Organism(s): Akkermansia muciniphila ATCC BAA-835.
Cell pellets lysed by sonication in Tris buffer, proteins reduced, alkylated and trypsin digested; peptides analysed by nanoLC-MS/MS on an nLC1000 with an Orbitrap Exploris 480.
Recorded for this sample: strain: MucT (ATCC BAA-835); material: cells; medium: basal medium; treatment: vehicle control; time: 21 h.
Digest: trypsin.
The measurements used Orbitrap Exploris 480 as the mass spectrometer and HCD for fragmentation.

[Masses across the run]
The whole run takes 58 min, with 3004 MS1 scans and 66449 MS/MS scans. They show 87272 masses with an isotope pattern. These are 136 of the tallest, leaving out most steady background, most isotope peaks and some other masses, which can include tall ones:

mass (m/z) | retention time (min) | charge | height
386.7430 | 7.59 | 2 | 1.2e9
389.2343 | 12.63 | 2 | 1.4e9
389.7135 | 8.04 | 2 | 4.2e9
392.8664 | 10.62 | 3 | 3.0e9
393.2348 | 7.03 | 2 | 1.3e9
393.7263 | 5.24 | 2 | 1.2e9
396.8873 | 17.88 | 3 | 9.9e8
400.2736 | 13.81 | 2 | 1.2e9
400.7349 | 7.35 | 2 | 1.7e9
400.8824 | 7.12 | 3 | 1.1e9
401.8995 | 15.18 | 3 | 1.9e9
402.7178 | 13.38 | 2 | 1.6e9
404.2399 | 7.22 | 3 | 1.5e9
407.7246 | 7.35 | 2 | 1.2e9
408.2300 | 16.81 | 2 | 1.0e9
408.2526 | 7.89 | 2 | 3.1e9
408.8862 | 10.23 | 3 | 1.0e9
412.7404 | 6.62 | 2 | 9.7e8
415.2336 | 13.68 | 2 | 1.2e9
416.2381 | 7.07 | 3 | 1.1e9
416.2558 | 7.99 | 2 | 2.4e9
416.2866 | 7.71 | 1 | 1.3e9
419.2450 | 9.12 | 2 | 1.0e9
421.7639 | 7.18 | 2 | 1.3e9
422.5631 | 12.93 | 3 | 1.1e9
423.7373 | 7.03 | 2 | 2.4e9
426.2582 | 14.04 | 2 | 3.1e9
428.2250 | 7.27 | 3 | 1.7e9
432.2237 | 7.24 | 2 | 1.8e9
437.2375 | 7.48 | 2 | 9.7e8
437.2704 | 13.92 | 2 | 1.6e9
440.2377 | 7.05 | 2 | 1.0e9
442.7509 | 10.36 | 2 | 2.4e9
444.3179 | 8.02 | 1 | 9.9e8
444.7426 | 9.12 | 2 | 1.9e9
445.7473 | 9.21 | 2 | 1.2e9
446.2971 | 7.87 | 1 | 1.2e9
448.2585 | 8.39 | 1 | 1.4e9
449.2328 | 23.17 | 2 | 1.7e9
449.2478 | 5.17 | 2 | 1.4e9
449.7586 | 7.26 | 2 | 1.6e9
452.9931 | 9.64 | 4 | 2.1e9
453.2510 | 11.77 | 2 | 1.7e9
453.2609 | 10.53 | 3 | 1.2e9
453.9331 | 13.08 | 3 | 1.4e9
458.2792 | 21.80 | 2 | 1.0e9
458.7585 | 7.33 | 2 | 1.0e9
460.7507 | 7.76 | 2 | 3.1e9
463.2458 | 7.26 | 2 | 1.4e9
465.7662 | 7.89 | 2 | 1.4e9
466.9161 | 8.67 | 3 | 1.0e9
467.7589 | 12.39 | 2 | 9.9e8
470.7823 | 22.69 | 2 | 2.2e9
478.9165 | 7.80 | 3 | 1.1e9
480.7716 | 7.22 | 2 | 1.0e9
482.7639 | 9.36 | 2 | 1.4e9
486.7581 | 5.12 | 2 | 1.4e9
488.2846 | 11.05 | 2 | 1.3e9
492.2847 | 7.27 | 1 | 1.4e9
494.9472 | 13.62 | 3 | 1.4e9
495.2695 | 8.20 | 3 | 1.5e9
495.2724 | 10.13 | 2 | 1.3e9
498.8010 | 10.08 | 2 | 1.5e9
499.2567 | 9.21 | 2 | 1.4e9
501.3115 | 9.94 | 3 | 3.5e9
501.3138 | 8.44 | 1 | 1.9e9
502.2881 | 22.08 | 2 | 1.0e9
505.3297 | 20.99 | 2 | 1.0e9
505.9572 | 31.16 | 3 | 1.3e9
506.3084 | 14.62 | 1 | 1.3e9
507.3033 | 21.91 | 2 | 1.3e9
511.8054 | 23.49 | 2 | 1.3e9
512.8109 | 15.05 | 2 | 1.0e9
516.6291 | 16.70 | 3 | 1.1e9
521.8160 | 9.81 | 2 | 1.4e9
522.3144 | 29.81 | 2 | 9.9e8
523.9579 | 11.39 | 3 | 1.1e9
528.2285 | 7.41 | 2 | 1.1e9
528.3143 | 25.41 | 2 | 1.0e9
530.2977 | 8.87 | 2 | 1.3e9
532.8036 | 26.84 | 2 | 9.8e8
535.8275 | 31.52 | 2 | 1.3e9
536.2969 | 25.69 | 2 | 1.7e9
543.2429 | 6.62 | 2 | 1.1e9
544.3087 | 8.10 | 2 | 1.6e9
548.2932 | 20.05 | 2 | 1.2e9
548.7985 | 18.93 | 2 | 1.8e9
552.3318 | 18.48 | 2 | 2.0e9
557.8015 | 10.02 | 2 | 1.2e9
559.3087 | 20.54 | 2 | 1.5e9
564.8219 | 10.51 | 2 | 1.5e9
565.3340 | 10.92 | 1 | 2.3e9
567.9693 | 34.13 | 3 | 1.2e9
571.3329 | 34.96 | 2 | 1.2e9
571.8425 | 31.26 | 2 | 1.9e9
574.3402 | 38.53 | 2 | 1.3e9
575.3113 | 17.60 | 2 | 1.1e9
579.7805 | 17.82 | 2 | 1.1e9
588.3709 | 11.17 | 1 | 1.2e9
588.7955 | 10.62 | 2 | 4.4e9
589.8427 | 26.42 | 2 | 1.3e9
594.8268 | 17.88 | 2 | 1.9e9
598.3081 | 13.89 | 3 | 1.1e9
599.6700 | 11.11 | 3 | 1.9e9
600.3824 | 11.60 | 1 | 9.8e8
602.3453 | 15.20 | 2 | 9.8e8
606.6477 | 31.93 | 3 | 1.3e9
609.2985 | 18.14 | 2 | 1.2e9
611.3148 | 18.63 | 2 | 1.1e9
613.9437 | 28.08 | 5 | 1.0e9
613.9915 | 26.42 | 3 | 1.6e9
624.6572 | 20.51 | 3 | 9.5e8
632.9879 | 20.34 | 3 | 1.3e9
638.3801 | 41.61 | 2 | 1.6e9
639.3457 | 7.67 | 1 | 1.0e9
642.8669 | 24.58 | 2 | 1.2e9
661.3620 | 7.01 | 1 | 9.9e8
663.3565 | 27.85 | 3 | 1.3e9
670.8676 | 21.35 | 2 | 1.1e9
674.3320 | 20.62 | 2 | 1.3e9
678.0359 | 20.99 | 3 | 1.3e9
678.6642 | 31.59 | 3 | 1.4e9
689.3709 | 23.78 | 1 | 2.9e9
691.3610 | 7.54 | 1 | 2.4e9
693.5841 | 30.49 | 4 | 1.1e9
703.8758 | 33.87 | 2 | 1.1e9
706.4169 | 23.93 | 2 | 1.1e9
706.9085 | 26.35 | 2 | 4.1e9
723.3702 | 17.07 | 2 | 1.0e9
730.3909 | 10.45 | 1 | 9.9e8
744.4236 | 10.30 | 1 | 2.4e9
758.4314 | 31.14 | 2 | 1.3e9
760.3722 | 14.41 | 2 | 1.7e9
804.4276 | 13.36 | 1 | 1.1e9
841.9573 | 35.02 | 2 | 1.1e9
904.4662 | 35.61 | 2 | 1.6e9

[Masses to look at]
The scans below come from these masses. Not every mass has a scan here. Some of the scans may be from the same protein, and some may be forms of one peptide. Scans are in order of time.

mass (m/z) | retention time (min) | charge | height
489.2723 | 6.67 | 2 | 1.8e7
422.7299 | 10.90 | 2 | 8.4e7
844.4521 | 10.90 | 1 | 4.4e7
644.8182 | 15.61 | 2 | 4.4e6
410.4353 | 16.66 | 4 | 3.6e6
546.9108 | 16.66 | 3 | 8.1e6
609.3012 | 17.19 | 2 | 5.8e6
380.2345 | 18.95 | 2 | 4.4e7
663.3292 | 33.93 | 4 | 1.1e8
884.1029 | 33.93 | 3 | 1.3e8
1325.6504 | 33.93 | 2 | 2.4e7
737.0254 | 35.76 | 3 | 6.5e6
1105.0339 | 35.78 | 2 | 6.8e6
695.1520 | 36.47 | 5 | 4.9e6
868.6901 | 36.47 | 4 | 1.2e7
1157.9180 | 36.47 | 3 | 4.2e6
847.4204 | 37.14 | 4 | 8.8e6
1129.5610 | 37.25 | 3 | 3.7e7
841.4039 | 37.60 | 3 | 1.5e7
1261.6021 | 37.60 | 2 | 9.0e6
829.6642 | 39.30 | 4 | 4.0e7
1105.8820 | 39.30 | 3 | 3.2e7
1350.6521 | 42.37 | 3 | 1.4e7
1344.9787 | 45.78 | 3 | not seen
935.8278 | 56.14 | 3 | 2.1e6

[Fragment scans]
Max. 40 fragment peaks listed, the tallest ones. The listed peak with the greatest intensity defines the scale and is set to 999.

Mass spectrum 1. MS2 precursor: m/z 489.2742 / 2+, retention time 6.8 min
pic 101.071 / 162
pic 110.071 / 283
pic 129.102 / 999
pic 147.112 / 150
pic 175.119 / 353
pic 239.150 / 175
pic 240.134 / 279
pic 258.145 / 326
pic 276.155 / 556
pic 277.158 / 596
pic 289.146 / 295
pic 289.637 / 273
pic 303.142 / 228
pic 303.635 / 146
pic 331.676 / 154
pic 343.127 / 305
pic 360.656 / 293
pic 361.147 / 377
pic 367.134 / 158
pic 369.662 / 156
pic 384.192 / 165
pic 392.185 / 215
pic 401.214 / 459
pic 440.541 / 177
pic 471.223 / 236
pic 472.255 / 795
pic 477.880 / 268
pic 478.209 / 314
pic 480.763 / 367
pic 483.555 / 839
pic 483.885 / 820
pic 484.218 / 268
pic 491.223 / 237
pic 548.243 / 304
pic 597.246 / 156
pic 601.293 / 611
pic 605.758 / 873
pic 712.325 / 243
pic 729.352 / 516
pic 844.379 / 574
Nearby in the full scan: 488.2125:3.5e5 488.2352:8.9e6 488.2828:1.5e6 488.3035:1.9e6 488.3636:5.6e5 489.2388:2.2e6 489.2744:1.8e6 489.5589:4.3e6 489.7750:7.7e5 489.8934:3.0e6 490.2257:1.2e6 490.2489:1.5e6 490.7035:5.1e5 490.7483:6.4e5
Ion assignments:
y1 175.119
prec-NH3²⁺ 480.763
imm(H) 110.071
ID: ARNNPHIR (55%)
From: Tetratricopeptide repeat protein (Amuc_1443, B2UKZ2), if the peptide is right
Likely co-fragmented peptide: QKDGGHDQEAPRE, 3+, precursor 489.56. Ions: y3 401.214, y4 472.255, y5 601.293, y6 729.352, y7 844.379

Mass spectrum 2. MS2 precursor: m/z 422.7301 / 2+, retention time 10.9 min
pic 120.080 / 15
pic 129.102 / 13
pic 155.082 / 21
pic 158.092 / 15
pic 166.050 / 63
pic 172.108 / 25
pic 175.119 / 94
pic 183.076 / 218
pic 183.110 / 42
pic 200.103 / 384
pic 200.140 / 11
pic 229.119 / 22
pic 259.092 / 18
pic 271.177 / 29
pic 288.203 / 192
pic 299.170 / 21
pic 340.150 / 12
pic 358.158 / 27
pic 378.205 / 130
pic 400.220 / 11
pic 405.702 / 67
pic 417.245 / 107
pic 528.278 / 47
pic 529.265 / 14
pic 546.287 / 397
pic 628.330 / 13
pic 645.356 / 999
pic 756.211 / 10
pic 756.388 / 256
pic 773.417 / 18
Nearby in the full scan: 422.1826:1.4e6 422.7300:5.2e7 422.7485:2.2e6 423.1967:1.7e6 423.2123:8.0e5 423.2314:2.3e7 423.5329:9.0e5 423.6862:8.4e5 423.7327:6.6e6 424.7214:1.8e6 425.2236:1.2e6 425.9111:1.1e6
Ion assignments:
y1 175.119
y2 288.203
y3 417.245
y4 546.287
y5 645.356
y6 773.417
b2 200.103
b3 299.170
y1-NH3 158.092
y3-NH3 400.220
y4-H2O 528.278
y4-NH3 529.265
y5-NH3 628.330
y6-NH3 756.388
y6-H2O²⁺ 378.205
b2-NH3 183.076
a2 172.108
a3 271.177
int VE 229.119
int EE 259.092
int VEE-H2O 340.150
int VEE 358.158
ID: AQVEEIR (99%)
From: Tetratricopeptide repeat protein (Amuc_1443, B2UKZ2)

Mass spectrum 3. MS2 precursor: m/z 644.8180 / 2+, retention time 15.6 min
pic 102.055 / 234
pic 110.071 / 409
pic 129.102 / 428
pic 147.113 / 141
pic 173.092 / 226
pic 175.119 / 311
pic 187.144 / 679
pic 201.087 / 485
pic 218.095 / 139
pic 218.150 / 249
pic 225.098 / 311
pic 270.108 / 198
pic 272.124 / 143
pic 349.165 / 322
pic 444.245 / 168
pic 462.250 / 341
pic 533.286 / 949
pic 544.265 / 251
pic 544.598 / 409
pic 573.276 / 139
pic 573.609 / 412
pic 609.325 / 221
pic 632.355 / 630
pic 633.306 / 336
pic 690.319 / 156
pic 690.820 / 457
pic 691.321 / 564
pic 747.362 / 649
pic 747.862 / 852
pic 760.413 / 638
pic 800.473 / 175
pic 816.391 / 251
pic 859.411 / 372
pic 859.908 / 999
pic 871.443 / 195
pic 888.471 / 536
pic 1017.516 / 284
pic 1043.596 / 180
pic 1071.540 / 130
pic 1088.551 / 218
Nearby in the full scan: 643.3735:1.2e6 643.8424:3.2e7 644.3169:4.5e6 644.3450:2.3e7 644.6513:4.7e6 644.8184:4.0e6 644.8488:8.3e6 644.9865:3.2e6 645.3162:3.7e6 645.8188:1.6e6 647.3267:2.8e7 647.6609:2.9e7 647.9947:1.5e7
Ion assignments:
y1 175.119
y2 349.165
y3 462.250
y4 533.286
y5 632.355
y6 760.413
y7 888.471
y8 1017.516
y9 1088.551
b2 201.087
b3 272.124
y7-NH3 871.443
a1 102.055
a2 173.092
ID: EAAEQQVALC[Propionamide]R (90%)
From: Tetratricopeptide repeat protein (Amuc_1443, B2UKZ2)

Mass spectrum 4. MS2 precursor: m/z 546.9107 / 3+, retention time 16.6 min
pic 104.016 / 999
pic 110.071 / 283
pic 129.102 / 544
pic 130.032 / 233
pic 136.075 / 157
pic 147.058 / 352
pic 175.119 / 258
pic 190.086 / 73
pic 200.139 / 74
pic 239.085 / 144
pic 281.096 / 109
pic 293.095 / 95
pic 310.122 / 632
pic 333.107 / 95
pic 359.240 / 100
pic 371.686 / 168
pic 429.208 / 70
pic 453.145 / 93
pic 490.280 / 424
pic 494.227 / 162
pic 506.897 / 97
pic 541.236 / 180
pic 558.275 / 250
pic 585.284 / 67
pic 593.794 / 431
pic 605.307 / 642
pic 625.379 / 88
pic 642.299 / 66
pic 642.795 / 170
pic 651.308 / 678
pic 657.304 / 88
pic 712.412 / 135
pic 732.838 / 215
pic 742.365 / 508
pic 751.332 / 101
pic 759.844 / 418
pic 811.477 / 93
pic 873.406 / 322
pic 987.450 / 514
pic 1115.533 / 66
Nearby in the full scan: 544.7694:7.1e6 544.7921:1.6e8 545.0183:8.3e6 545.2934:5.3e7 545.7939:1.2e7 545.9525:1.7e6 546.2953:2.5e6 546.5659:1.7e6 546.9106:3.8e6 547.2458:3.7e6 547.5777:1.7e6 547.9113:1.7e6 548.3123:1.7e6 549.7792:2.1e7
Ion assignments:
y1 175.119
y3 359.240
y4 490.280
y5 605.307
y6 742.365
y6²⁺ 371.686
y7 873.406
y8 987.450
y8²⁺ 494.227
y9²⁺ 558.275
y10²⁺ 593.794
y11²⁺ 651.308
y12²⁺ 732.838
b3 453.145
y10-NH3²⁺ 585.284
y11-H2O²⁺ 642.299
y11-NH3²⁺ 642.795
a1 147.058
a2 310.122
prec-NH3³⁺ 541.236
int AK 200.139
int DAKN 429.208
imm(H) 110.071
imm(Y) 136.075
ID: C[Propionamide]YDAKNMHDMALR (90%)
From: Tetratricopeptide repeat protein (Amuc_1443, B2UKZ2)

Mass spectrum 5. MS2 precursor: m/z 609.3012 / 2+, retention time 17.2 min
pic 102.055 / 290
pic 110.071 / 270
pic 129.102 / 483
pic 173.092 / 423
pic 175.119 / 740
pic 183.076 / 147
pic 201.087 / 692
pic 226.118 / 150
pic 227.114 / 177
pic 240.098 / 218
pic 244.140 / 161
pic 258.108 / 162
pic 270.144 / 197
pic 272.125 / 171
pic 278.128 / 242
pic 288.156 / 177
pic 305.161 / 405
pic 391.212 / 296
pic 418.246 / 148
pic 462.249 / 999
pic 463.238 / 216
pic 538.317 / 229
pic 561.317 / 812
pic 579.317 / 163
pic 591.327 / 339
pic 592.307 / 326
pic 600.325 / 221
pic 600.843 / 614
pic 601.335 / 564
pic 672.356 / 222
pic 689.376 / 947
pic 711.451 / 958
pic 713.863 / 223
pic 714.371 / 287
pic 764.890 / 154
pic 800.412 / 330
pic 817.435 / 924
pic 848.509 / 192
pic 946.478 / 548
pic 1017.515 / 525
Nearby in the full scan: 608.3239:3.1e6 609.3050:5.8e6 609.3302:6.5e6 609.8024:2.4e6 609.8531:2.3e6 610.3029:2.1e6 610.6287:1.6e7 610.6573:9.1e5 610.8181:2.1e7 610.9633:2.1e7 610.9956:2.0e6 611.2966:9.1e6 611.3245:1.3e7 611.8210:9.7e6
Against scan 3, this peptide measures about 71.03 Da lighter. The peaks in common include scan 3's b2, b3 and y1. Shifted by that mass: scan 3's y2 to 278.128, y3 to 391.212, y4 to 462.249, y5 to 561.317, y6 to 689.376.
Ion assignments:
y1 175.119
y2 278.128
y3 391.212
y4 462.249
y5 561.317
y6 689.376
y7 817.435
y8 946.478
y9 1017.515
b2 201.087
b3 272.125
y6-NH3 672.356
y7-NH3 800.412
b2-H2O 183.076
a1 102.055
a2 173.092
int EQ-H2O 240.098
int EQ 258.108
ID: EAAEQQVALCR (99%)
From: Tetratricopeptide repeat protein (Amuc_1443, B2UKZ2)

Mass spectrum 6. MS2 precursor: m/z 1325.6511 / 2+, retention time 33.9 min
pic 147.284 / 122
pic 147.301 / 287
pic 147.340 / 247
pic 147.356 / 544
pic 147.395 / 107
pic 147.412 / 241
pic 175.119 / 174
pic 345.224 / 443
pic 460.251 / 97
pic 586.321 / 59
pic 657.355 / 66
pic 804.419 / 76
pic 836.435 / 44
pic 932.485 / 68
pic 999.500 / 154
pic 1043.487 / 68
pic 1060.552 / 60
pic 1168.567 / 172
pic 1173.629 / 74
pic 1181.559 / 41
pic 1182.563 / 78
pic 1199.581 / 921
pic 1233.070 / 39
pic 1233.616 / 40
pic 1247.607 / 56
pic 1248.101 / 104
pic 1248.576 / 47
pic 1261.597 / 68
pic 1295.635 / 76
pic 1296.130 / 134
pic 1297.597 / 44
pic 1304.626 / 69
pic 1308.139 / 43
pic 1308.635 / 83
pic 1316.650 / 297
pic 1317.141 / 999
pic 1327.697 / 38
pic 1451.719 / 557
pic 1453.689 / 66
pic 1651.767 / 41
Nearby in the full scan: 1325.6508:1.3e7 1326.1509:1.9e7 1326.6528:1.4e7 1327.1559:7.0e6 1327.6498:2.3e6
Ion assignments:
y1 175.119
y3 345.224
y4 460.251
y7 836.435
y8 999.500
y10 1199.581
y20²⁺ 1168.567
y22²⁺ 1261.597
b6 586.321
b7 657.355
b8 804.419
b9 932.485
b10 1060.552
b11 1173.629
b13 1451.719
y10-H2O 1181.559
y10-NH3 1182.563
y11-NH3 1297.597
prec-H2O²⁺ 1316.650
prec-NH3²⁺ 1317.141
ID: KGESLAAFQQIYDAEYGYRDVAR (99%)
From: Tetratricopeptide repeat protein (Amuc_1443, B2UKZ2)

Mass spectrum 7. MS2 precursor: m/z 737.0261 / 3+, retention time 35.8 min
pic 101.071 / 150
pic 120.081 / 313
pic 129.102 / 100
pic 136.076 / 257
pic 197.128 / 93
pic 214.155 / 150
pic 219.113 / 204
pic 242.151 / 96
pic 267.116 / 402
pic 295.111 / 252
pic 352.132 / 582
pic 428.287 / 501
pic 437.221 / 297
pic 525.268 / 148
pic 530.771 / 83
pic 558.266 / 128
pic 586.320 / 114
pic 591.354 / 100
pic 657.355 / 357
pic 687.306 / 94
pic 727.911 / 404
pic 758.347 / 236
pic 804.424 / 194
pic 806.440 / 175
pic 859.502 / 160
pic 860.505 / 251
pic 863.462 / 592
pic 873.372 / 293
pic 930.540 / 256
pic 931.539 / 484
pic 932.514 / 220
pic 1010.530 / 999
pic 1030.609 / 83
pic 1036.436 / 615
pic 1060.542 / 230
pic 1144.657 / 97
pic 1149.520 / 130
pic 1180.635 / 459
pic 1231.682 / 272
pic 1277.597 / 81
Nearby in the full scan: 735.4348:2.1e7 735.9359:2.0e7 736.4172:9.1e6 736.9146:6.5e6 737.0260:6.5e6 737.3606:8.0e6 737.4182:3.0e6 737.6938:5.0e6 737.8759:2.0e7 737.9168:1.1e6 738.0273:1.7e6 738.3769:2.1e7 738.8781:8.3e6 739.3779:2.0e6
Relative to scan 6, the neutral mass is about 441.23 Da lighter. Recurring here: scan 6's b6, b7, b8 and b10. Moved by the same mass: scan 6's y8 to 558.266 (y4 here), y10 to 758.347 (y6 here).
Ion assignments:
y4 558.266
y5 687.306
y6 758.347
y7 873.372
y8 1036.436
y9 1149.520
b6 586.320
b7 657.355
b8 804.424
b10 1060.542
b10²⁺ 530.771
imm(Q) 101.071
imm(F) 120.081
imm(Y) 136.076
ID: KGESLAAFQQIYDAEYGYR (99%)
From: Tetratricopeptide repeat protein (Amuc_1443, B2UKZ2)
Likely co-fragmented peptide: YMGIFGGSAYPIAK, 2+, precursor 737.87. Ions: b2 295.111, b3 352.132, y4 428.287, y5 591.354, y8 806.440, y9 863.462, y10 1010.530, y12 1180.635

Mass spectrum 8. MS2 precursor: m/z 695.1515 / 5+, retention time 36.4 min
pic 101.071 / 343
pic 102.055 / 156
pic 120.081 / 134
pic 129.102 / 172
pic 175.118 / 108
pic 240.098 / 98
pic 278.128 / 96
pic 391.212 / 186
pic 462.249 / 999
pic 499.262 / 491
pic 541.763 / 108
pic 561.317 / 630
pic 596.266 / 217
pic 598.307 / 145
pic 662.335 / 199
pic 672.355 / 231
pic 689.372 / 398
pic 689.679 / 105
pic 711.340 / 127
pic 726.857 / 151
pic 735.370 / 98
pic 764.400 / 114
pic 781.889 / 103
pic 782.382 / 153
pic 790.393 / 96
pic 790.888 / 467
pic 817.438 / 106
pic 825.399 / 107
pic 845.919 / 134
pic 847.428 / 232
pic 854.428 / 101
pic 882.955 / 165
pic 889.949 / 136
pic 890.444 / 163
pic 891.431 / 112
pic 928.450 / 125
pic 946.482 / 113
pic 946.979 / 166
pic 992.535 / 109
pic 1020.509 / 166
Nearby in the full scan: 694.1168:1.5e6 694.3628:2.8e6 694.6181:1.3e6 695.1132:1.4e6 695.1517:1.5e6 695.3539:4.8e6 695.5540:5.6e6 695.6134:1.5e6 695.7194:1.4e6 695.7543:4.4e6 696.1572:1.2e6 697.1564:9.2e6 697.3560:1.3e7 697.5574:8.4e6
Against scan 5, the neutral mass is about 2254.13 Da heavier. Recurring here: that scan's y1, y2, y3, y4, y5, y6, y7 and y8.
Ion assignments:
y1 175.118
y2 278.128
y3 391.212
y4 462.249
y5 561.317
y6 689.372
y7 817.438
y8 946.482
y14²⁺ 790.393
y15²⁺ 854.428
y16²⁺ 889.949
b5 499.262
b7 711.340
b10²⁺ 541.763
b11²⁺ 598.307
b12²⁺ 662.335
b13²⁺ 726.857
b14²⁺ 790.888
b15²⁺ 847.428
b16²⁺ 882.955
b17²⁺ 946.979
b18²⁺ 1020.509
b25³⁺ 928.450
y6-NH3 672.355
y15-NH3²⁺ 845.919
b14-H2O²⁺ 781.889
b14-NH3²⁺ 782.382
imm(Q) 101.071
imm(E) 102.055
imm(F) 120.081
y16²⁺ isotope 890.444
ID: RAAAEPDNKELQEQLAQFSKEAAEQQVALCR (99%)
From: Tetratricopeptide repeat protein (Amuc_1443, B2UKZ2)

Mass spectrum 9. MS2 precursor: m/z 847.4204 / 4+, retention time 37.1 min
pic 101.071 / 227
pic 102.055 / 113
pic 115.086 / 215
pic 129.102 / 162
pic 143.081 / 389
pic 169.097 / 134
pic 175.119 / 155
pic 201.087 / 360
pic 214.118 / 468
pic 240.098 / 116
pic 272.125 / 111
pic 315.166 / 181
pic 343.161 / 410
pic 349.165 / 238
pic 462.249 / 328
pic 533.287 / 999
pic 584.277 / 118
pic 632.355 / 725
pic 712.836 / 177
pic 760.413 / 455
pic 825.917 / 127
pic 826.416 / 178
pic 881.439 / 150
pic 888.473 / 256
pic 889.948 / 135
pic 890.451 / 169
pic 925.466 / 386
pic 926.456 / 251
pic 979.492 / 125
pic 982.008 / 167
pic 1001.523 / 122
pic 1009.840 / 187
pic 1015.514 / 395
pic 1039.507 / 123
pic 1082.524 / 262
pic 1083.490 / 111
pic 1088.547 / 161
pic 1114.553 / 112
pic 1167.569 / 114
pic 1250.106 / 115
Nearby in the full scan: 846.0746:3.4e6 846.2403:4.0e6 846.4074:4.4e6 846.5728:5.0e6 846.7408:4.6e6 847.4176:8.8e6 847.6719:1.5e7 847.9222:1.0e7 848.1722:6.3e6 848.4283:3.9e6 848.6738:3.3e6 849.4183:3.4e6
Against scan 3, the neutral mass is about 2098.03 Da heavier. The peaks in common include that scan's y1, y2, y3, y4, y5, y6, y7 and y9.
Ion assignments:
y1 175.119
y2 349.165
y3 462.249
y4 533.287
y5 632.355
y6 760.413
y7 888.473
y9 1088.547
y14²⁺ 825.917
y15²⁺ 889.948
y16²⁺ 925.466
y17²⁺ 982.008
y26³⁺ 1015.514
b2 143.081
b3 214.118
b4 343.161
b10 1039.507
b11 1167.569
b13²⁺ 712.836
b20²⁺ 1114.553
b23²⁺ 1250.106
y15-NH3²⁺ 881.439
a2 115.086
a4 315.166
int AE 201.087
int AAE 272.125
imm(Q) 101.071
imm(E) 102.055
y14²⁺ isotope 826.416
y15²⁺ isotope 890.451
ID: AAAEPDNKELQEQLAQFSKEAAEQQVALC[Propionamide]R (90%)
From: Tetratricopeptide repeat protein (Amuc_1443, B2UKZ2)

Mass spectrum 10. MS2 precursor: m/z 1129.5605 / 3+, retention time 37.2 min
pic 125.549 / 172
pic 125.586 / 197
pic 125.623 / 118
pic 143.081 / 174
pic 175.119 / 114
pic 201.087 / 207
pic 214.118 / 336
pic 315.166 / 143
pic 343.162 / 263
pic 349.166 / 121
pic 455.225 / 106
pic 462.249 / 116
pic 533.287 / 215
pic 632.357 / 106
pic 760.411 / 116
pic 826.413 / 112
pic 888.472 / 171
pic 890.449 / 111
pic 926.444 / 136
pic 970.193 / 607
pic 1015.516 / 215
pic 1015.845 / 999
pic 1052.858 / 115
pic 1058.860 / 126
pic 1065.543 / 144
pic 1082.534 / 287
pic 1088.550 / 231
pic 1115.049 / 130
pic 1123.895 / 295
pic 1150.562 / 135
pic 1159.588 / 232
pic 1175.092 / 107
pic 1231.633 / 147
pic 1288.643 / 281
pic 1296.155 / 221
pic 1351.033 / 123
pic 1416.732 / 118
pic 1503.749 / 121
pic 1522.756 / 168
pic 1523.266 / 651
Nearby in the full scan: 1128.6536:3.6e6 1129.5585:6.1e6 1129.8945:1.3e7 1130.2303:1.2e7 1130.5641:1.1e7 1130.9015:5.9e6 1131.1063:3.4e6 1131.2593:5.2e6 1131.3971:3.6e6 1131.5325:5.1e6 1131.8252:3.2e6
The same neutral mass as scan 9, in a different charge state and at about the same time. Recurring here: that scan's y1, y2, y3, y4, y5, y6, y7 and y9.
Ion assignments:
y1 175.119
y2 349.166
y3 462.249
y4 533.287
y5 632.357
y6 760.411
y7 888.472
y9 1088.550
y10 1159.588
y12 1416.732
y13 1503.749
y26²⁺ 1522.756
b2 143.081
b3 214.118
b4 343.162
a4 315.166
int PDNK 455.225
ID: AAAEPDNKELQEQLAQFSKEAAEQQVALC[Propionamide]R (90%)
From: Tetratricopeptide repeat protein (Amuc_1443, B2UKZ2)

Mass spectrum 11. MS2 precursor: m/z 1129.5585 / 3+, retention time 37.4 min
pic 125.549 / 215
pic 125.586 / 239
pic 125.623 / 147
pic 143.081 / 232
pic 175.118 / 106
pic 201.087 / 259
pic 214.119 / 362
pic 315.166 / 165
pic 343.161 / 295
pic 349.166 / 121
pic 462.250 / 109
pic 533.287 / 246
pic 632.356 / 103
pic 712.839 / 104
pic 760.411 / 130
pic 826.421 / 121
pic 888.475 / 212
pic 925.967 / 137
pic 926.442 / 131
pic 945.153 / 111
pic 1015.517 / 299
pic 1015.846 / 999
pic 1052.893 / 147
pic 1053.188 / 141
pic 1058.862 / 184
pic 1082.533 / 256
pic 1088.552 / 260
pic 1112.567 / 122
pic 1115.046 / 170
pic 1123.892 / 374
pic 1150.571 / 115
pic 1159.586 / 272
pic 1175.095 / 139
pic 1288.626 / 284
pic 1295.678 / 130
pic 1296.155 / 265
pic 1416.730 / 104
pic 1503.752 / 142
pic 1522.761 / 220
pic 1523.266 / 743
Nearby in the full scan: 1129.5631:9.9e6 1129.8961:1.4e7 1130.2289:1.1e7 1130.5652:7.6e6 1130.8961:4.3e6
The same neutral mass as scan 9, in a different charge state and at about the same time. Recurring here: that scan's y1, y2, y3, y4, y5, y6, y7 and y9.
Ion assignments:
y1 175.118
y2 349.166
y3 462.250
y4 533.287
y5 632.356
y6 760.411
y7 888.475
y9 1088.552
y10 1159.586
y11 1288.626
y12 1416.730
y13 1503.752
y26²⁺ 1522.761
b2 143.081
b3 214.119
b4 343.161
b13²⁺ 712.839
a4 315.166
prec-NH3³⁺ 1123.892
int AE 201.087
y26²⁺ isotope 1523.266
ID: AAAEPDNKELQEQLAQFSKEAAEQQVALC[Propionamide]R (90%)
From: Tetratricopeptide repeat protein (Amuc_1443, B2UKZ2)

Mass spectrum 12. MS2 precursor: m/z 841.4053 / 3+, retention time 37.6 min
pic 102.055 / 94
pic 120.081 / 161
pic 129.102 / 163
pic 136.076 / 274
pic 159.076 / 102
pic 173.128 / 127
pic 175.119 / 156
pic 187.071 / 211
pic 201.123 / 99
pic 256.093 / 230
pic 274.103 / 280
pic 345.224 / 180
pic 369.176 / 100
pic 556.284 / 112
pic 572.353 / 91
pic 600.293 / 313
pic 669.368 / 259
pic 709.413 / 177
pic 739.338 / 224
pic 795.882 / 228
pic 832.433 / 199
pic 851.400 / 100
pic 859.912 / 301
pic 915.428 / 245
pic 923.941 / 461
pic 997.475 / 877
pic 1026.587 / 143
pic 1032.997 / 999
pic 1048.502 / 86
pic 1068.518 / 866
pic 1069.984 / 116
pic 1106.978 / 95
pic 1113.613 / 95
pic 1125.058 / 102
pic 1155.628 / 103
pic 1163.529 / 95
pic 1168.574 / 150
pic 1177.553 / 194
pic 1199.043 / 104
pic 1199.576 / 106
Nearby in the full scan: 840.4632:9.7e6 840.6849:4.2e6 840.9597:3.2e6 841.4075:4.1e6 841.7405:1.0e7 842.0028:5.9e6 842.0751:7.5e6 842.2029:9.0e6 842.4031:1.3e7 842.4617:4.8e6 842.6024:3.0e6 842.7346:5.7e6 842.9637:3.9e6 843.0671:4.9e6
Against scan 6, this peptide measures about 128.09 Da lighter. Recurring here: that scan's y1, y3, y10 and y20²⁺.
Ion assignments:
y1 175.119
y3 345.224
y10 1199.576
y10²⁺ 600.293
y12²⁺ 739.338
y13²⁺ 795.882
y14²⁺ 859.912
y15²⁺ 923.941
y16²⁺ 997.475
y17²⁺ 1032.997
y18²⁺ 1068.518
y19²⁺ 1125.058
y20²⁺ 1168.574
b2 187.071
b3 274.103
y14-NH3²⁺ 851.400
b3-H2O 256.093
b4-H2O 369.176
b9-NH3 915.428
a2 159.076
int SL-CO 173.128
int SL 201.123
imm(E) 102.055
imm(F) 120.081
imm(Y) 136.076
ID: GESLAAFQQIYDAEYGYRDVAR (99%)
From: Tetratricopeptide repeat protein (Amuc_1443, B2UKZ2)
Likely co-fragmented peptide: RSPQSLYSEEIATMEGGHEELYNQNDAEGFIHLNGLR, 5+, precursor 841.80. Ions: b5 556.284, y5 572.353, b6 669.368, y6 709.413, b7 832.433, y9 1026.587, b9 1048.502, y10 1155.628, b10 1177.553

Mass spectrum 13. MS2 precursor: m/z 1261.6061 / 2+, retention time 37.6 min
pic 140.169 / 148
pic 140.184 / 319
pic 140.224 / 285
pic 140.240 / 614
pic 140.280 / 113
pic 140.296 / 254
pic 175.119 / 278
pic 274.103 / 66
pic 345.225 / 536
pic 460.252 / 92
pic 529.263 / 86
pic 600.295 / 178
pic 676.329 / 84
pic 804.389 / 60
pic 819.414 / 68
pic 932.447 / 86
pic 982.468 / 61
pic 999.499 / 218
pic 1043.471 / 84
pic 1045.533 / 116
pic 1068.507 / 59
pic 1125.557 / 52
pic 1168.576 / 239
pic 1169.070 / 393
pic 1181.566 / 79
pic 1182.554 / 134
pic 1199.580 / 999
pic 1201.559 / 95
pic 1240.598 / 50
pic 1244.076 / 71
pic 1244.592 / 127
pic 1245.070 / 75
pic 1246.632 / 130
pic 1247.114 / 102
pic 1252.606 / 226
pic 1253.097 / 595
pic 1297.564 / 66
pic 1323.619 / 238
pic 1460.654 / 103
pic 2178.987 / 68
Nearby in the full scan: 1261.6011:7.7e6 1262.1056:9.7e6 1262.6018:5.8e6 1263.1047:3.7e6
Same neutral mass as scan 12, in a different charge state and at about the same time. The peaks in common include that scan's b3, y1, y3, y10, y18²⁺ and y20²⁺.
Ion assignments:
y1 175.119
y3 345.225
y4 460.252
y8 999.499
y10 1199.580
y18²⁺ 1068.507
y20²⁺ 1168.576
b3 274.103
b6 529.263
b7 676.329
b8 804.389
b9 932.447
b10 1045.533
b12 1323.619
y7-NH3 819.414
y8-NH3 982.468
y10-H2O 1181.566
y10-NH3 1182.554
y12-NH3 1460.654
prec-H2O²⁺ 1252.606
prec-NH3²⁺ 1253.097
y20²⁺ isotope 1169.070
ID: GESLAAFQQIYDAEYGYRDVAR (99%)
From: Tetratricopeptide repeat protein (Amuc_1443, B2UKZ2)

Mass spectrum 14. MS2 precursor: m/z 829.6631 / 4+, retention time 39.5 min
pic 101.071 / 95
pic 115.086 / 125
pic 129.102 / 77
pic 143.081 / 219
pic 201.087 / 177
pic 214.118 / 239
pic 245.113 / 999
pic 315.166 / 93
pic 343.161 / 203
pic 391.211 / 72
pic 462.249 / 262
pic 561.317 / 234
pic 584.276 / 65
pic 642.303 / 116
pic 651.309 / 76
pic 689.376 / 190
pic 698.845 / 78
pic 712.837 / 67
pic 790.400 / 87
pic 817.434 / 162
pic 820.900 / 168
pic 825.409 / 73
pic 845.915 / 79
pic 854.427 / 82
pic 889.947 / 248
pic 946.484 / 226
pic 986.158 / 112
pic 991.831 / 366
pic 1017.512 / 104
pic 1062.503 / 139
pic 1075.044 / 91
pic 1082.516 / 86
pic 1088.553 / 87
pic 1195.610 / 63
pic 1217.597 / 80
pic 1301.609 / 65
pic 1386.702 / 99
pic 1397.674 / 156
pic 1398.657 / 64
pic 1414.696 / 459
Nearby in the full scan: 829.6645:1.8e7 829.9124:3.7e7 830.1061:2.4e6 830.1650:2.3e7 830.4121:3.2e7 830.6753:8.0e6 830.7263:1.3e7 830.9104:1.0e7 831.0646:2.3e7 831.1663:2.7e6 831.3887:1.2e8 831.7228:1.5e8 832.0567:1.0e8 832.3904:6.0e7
Against scan 9, this peptide measures about 71.03 Da lighter. Recurring here: scan 9's b2, b3, b4 and b13²⁺. Moved by the same mass: that scan's y3 to 391.211, y4 to 462.249, y5 to 561.317, y6 to 689.376, y7 to 817.434.
Ion assignments:
y3 391.211
y4 462.249
y5 561.317
y6 689.376
y7 817.434
y8 946.484
y9 1017.512
y10 1088.553
y11 1217.597
y14²⁺ 790.400
y15²⁺ 854.427
y16²⁺ 889.947
y19²⁺ 1075.044
y21²⁺ 1195.610
y26³⁺ 991.831
b2 143.081
b3 214.118
b4 343.161
b13²⁺ 712.837
y15-NH3²⁺ 845.915
a2 115.086
a4 315.166
prec-NH3⁴⁺ 825.409
int AE 201.087
imm(Q) 101.071
ID: AAAEPDNKELQEQLAQFSKEAAEQQVALCR (99%)
From: Tetratricopeptide repeat protein (Amuc_1443, B2UKZ2)

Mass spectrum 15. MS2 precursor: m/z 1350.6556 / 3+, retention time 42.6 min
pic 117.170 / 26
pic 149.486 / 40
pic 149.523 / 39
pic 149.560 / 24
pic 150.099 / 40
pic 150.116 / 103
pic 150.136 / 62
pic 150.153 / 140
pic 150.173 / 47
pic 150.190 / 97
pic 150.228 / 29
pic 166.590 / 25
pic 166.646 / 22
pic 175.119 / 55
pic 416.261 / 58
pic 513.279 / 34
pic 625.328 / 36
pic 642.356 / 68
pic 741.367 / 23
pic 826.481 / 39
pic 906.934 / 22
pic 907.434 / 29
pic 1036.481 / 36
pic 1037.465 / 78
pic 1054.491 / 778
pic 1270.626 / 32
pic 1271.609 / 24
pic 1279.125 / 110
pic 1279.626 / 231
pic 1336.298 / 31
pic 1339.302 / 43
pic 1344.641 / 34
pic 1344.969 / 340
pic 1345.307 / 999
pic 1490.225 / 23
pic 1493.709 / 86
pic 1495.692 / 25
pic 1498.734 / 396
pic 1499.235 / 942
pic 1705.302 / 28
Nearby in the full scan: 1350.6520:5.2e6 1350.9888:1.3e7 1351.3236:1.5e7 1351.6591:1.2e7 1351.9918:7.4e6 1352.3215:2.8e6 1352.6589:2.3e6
Ion assignments:
y1 175.119
y3 416.261
y5 642.356
y7 826.481
y13 1493.709
y26²⁺ 1498.734
b4 513.279
b6 741.367
b9 1054.491
b15²⁺ 906.934
b22²⁺ 1279.125
y5-NH3 625.328
y26-NH3²⁺ 1490.225
b9-H2O 1036.481
b9-NH3 1037.465
b22-NH3²⁺ 1270.626
prec-H2O³⁺ 1344.641
prec-NH3³⁺ 1344.969
b15²⁺ isotope 907.434
b22²⁺ isotope 1279.626
prec-NH3³⁺ isotope 1345.307
y26²⁺ isotope 1499.235
ID: QRVENNPTDPQTRFELGQALFDCGNYTEAIPELQR (90%)
From: Tetratricopeptide repeat protein (Amuc_1443, B2UKZ2)

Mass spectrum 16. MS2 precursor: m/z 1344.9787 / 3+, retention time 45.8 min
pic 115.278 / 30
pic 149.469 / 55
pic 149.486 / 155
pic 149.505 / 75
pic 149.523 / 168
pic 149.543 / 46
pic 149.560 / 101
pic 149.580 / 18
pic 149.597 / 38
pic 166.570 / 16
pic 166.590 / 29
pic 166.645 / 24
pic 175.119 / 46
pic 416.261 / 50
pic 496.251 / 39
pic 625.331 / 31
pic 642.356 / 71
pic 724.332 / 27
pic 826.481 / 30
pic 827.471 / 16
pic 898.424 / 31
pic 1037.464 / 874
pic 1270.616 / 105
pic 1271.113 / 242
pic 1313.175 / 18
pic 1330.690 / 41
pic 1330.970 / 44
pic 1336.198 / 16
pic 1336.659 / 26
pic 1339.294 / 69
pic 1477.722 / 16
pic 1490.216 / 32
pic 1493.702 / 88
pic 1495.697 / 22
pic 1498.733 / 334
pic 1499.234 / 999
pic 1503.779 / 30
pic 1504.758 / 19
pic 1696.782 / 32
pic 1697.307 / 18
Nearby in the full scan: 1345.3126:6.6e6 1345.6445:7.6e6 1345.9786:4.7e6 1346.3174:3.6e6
Against scan 15, the neutral mass is about 17.03 Da lighter. The peaks in common include scan 15's y1, y3, y5, y7, y13 and y26²⁺. Shifted by that mass, divided by the ion's charge: scan 15's b4 to 496.251, b6 to 724.332, b9 to 1037.464, b15²⁺ to 898.424, b22²⁺ to 1270.616.
Ion assignments:
y1 175.119
y3 416.261
y5 642.356
y7 826.481
y13 1493.702
y26²⁺ 1498.733
b4 496.251
b6 724.332
b9 1037.464
b15²⁺ 898.424
b22²⁺ 1270.616
y5-NH3 625.331
y26-NH3²⁺ 1490.216
prec-NH3³⁺ 1339.294
b22²⁺ isotope 1271.113
y26²⁺ isotope 1499.234
ID: [Gln->pyro-Glu]-QRVENNPTDPQTRFELGQALFDCGNYTEAIPELQR (90%)
From: Tetratricopeptide repeat protein (Amuc_1443, B2UKZ2)

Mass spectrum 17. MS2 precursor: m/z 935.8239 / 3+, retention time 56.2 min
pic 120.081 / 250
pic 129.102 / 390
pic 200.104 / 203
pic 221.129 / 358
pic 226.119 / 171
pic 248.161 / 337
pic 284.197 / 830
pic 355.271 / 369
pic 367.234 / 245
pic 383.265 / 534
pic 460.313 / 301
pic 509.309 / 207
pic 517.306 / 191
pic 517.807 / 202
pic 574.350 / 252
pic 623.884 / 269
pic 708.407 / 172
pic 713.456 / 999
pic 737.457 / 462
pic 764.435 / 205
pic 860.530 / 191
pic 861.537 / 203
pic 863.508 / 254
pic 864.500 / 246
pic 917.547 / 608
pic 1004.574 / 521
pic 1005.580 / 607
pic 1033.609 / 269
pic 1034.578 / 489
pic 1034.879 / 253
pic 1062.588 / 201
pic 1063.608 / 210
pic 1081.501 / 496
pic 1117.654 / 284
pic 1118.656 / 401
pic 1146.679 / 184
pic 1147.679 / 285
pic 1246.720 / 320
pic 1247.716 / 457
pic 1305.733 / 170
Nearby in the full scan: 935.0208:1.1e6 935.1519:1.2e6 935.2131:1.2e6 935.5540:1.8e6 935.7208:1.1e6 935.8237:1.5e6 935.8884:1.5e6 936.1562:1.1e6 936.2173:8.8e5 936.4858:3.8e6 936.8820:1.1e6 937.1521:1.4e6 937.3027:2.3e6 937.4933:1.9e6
Ion assignments:
imm(F) 120.081
ID: ELQEQLAQFSKEAAEQQVALCRQR picked at isotope +2 (40%) or VTKTTRDYLDEHGFLEIETPILSK (10%)
The evidence is split between these peptides.
From: Tetratricopeptide repeat protein (Amuc_1443, B2UKZ2), if the peptide is right

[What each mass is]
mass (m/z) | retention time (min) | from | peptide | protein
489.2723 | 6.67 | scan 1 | ARNNPHIR (uncertain) | Tetratricopeptide repeat protein (B2UKZ2), if the peptide is right
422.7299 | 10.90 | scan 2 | AQVEEIR | Tetratricopeptide repeat protein (B2UKZ2)
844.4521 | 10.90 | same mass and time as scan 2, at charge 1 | AQVEEIR | Tetratricopeptide repeat protein (B2UKZ2)
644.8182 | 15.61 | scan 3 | EAAEQQVALC[Propionamide]R | Tetratricopeptide repeat protein (B2UKZ2)
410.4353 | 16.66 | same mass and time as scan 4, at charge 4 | C[Propionamide]YDAKNMHDMALR | Tetratricopeptide repeat protein (B2UKZ2)
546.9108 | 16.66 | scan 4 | C[Propionamide]YDAKNMHDMALR | Tetratricopeptide repeat protein (B2UKZ2)
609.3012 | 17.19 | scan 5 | EAAEQQVALCR | Tetratricopeptide repeat protein (B2UKZ2)
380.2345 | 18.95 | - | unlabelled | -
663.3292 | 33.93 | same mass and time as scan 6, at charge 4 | KGESLAAFQQIYDAEYGYRDVAR | Tetratricopeptide repeat protein (B2UKZ2)
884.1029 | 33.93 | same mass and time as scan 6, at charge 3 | KGESLAAFQQIYDAEYGYRDVAR | Tetratricopeptide repeat protein (B2UKZ2)
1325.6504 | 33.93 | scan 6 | KGESLAAFQQIYDAEYGYRDVAR | Tetratricopeptide repeat protein (B2UKZ2)
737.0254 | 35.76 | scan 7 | KGESLAAFQQIYDAEYGYR | Tetratricopeptide repeat protein (B2UKZ2)
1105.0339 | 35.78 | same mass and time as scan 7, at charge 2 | KGESLAAFQQIYDAEYGYR | Tetratricopeptide repeat protein (B2UKZ2)
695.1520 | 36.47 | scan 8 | RAAAEPDNKELQEQLAQFSKEAAEQQVALCR | Tetratricopeptide repeat protein (B2UKZ2)
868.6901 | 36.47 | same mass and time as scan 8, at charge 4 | RAAAEPDNKELQEQLAQFSKEAAEQQVALCR | Tetratricopeptide repeat protein (B2UKZ2)
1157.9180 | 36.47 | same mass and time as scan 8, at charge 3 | RAAAEPDNKELQEQLAQFSKEAAEQQVALCR | Tetratricopeptide repeat protein (B2UKZ2)
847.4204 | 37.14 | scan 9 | AAAEPDNKELQEQLAQFSKEAAEQQVALC[Propionamide]R | Tetratricopeptide repeat protein (B2UKZ2)
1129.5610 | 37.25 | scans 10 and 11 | AAAEPDNKELQEQLAQFSKEAAEQQVALC[Propionamide]R | Tetratricopeptide repeat protein (B2UKZ2)
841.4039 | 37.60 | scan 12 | GESLAAFQQIYDAEYGYRDVAR | Tetratricopeptide repeat protein (B2UKZ2)
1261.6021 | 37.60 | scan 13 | GESLAAFQQIYDAEYGYRDVAR | Tetratricopeptide repeat protein (B2UKZ2)
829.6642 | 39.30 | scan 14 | AAAEPDNKELQEQLAQFSKEAAEQQVALCR | Tetratricopeptide repeat protein (B2UKZ2)
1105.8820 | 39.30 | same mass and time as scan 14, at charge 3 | AAAEPDNKELQEQLAQFSKEAAEQQVALCR | Tetratricopeptide repeat protein (B2UKZ2)
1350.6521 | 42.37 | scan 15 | QRVENNPTDPQTRFELGQALFDCGNYTEAIPELQR | Tetratricopeptide repeat protein (B2UKZ2)
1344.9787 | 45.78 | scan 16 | [Gln->pyro-Glu]-QRVENNPTDPQTRFELGQALFDCGNYTEAIPELQR | Tetratricopeptide repeat protein (B2UKZ2)
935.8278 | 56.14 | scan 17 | ELQEQLAQFSKEAAEQQVALCRQR picked at isotope +2 (only a guess) | Tetratricopeptide repeat protein (B2UKZ2), if the peptide is right

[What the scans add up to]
- Scans 2, 3, 4, 5, 6, 7, 8, 9, 10, 11, 12, 13, 14, 15 and 16: 9 peptides of Tetratricopeptide repeat protein (Amuc_1443, B2UKZ2). These scans cover residues 294-300, 302-367, 385-397 and 430-452 of its 460 residues. Scans 1 and 17 may belong here too.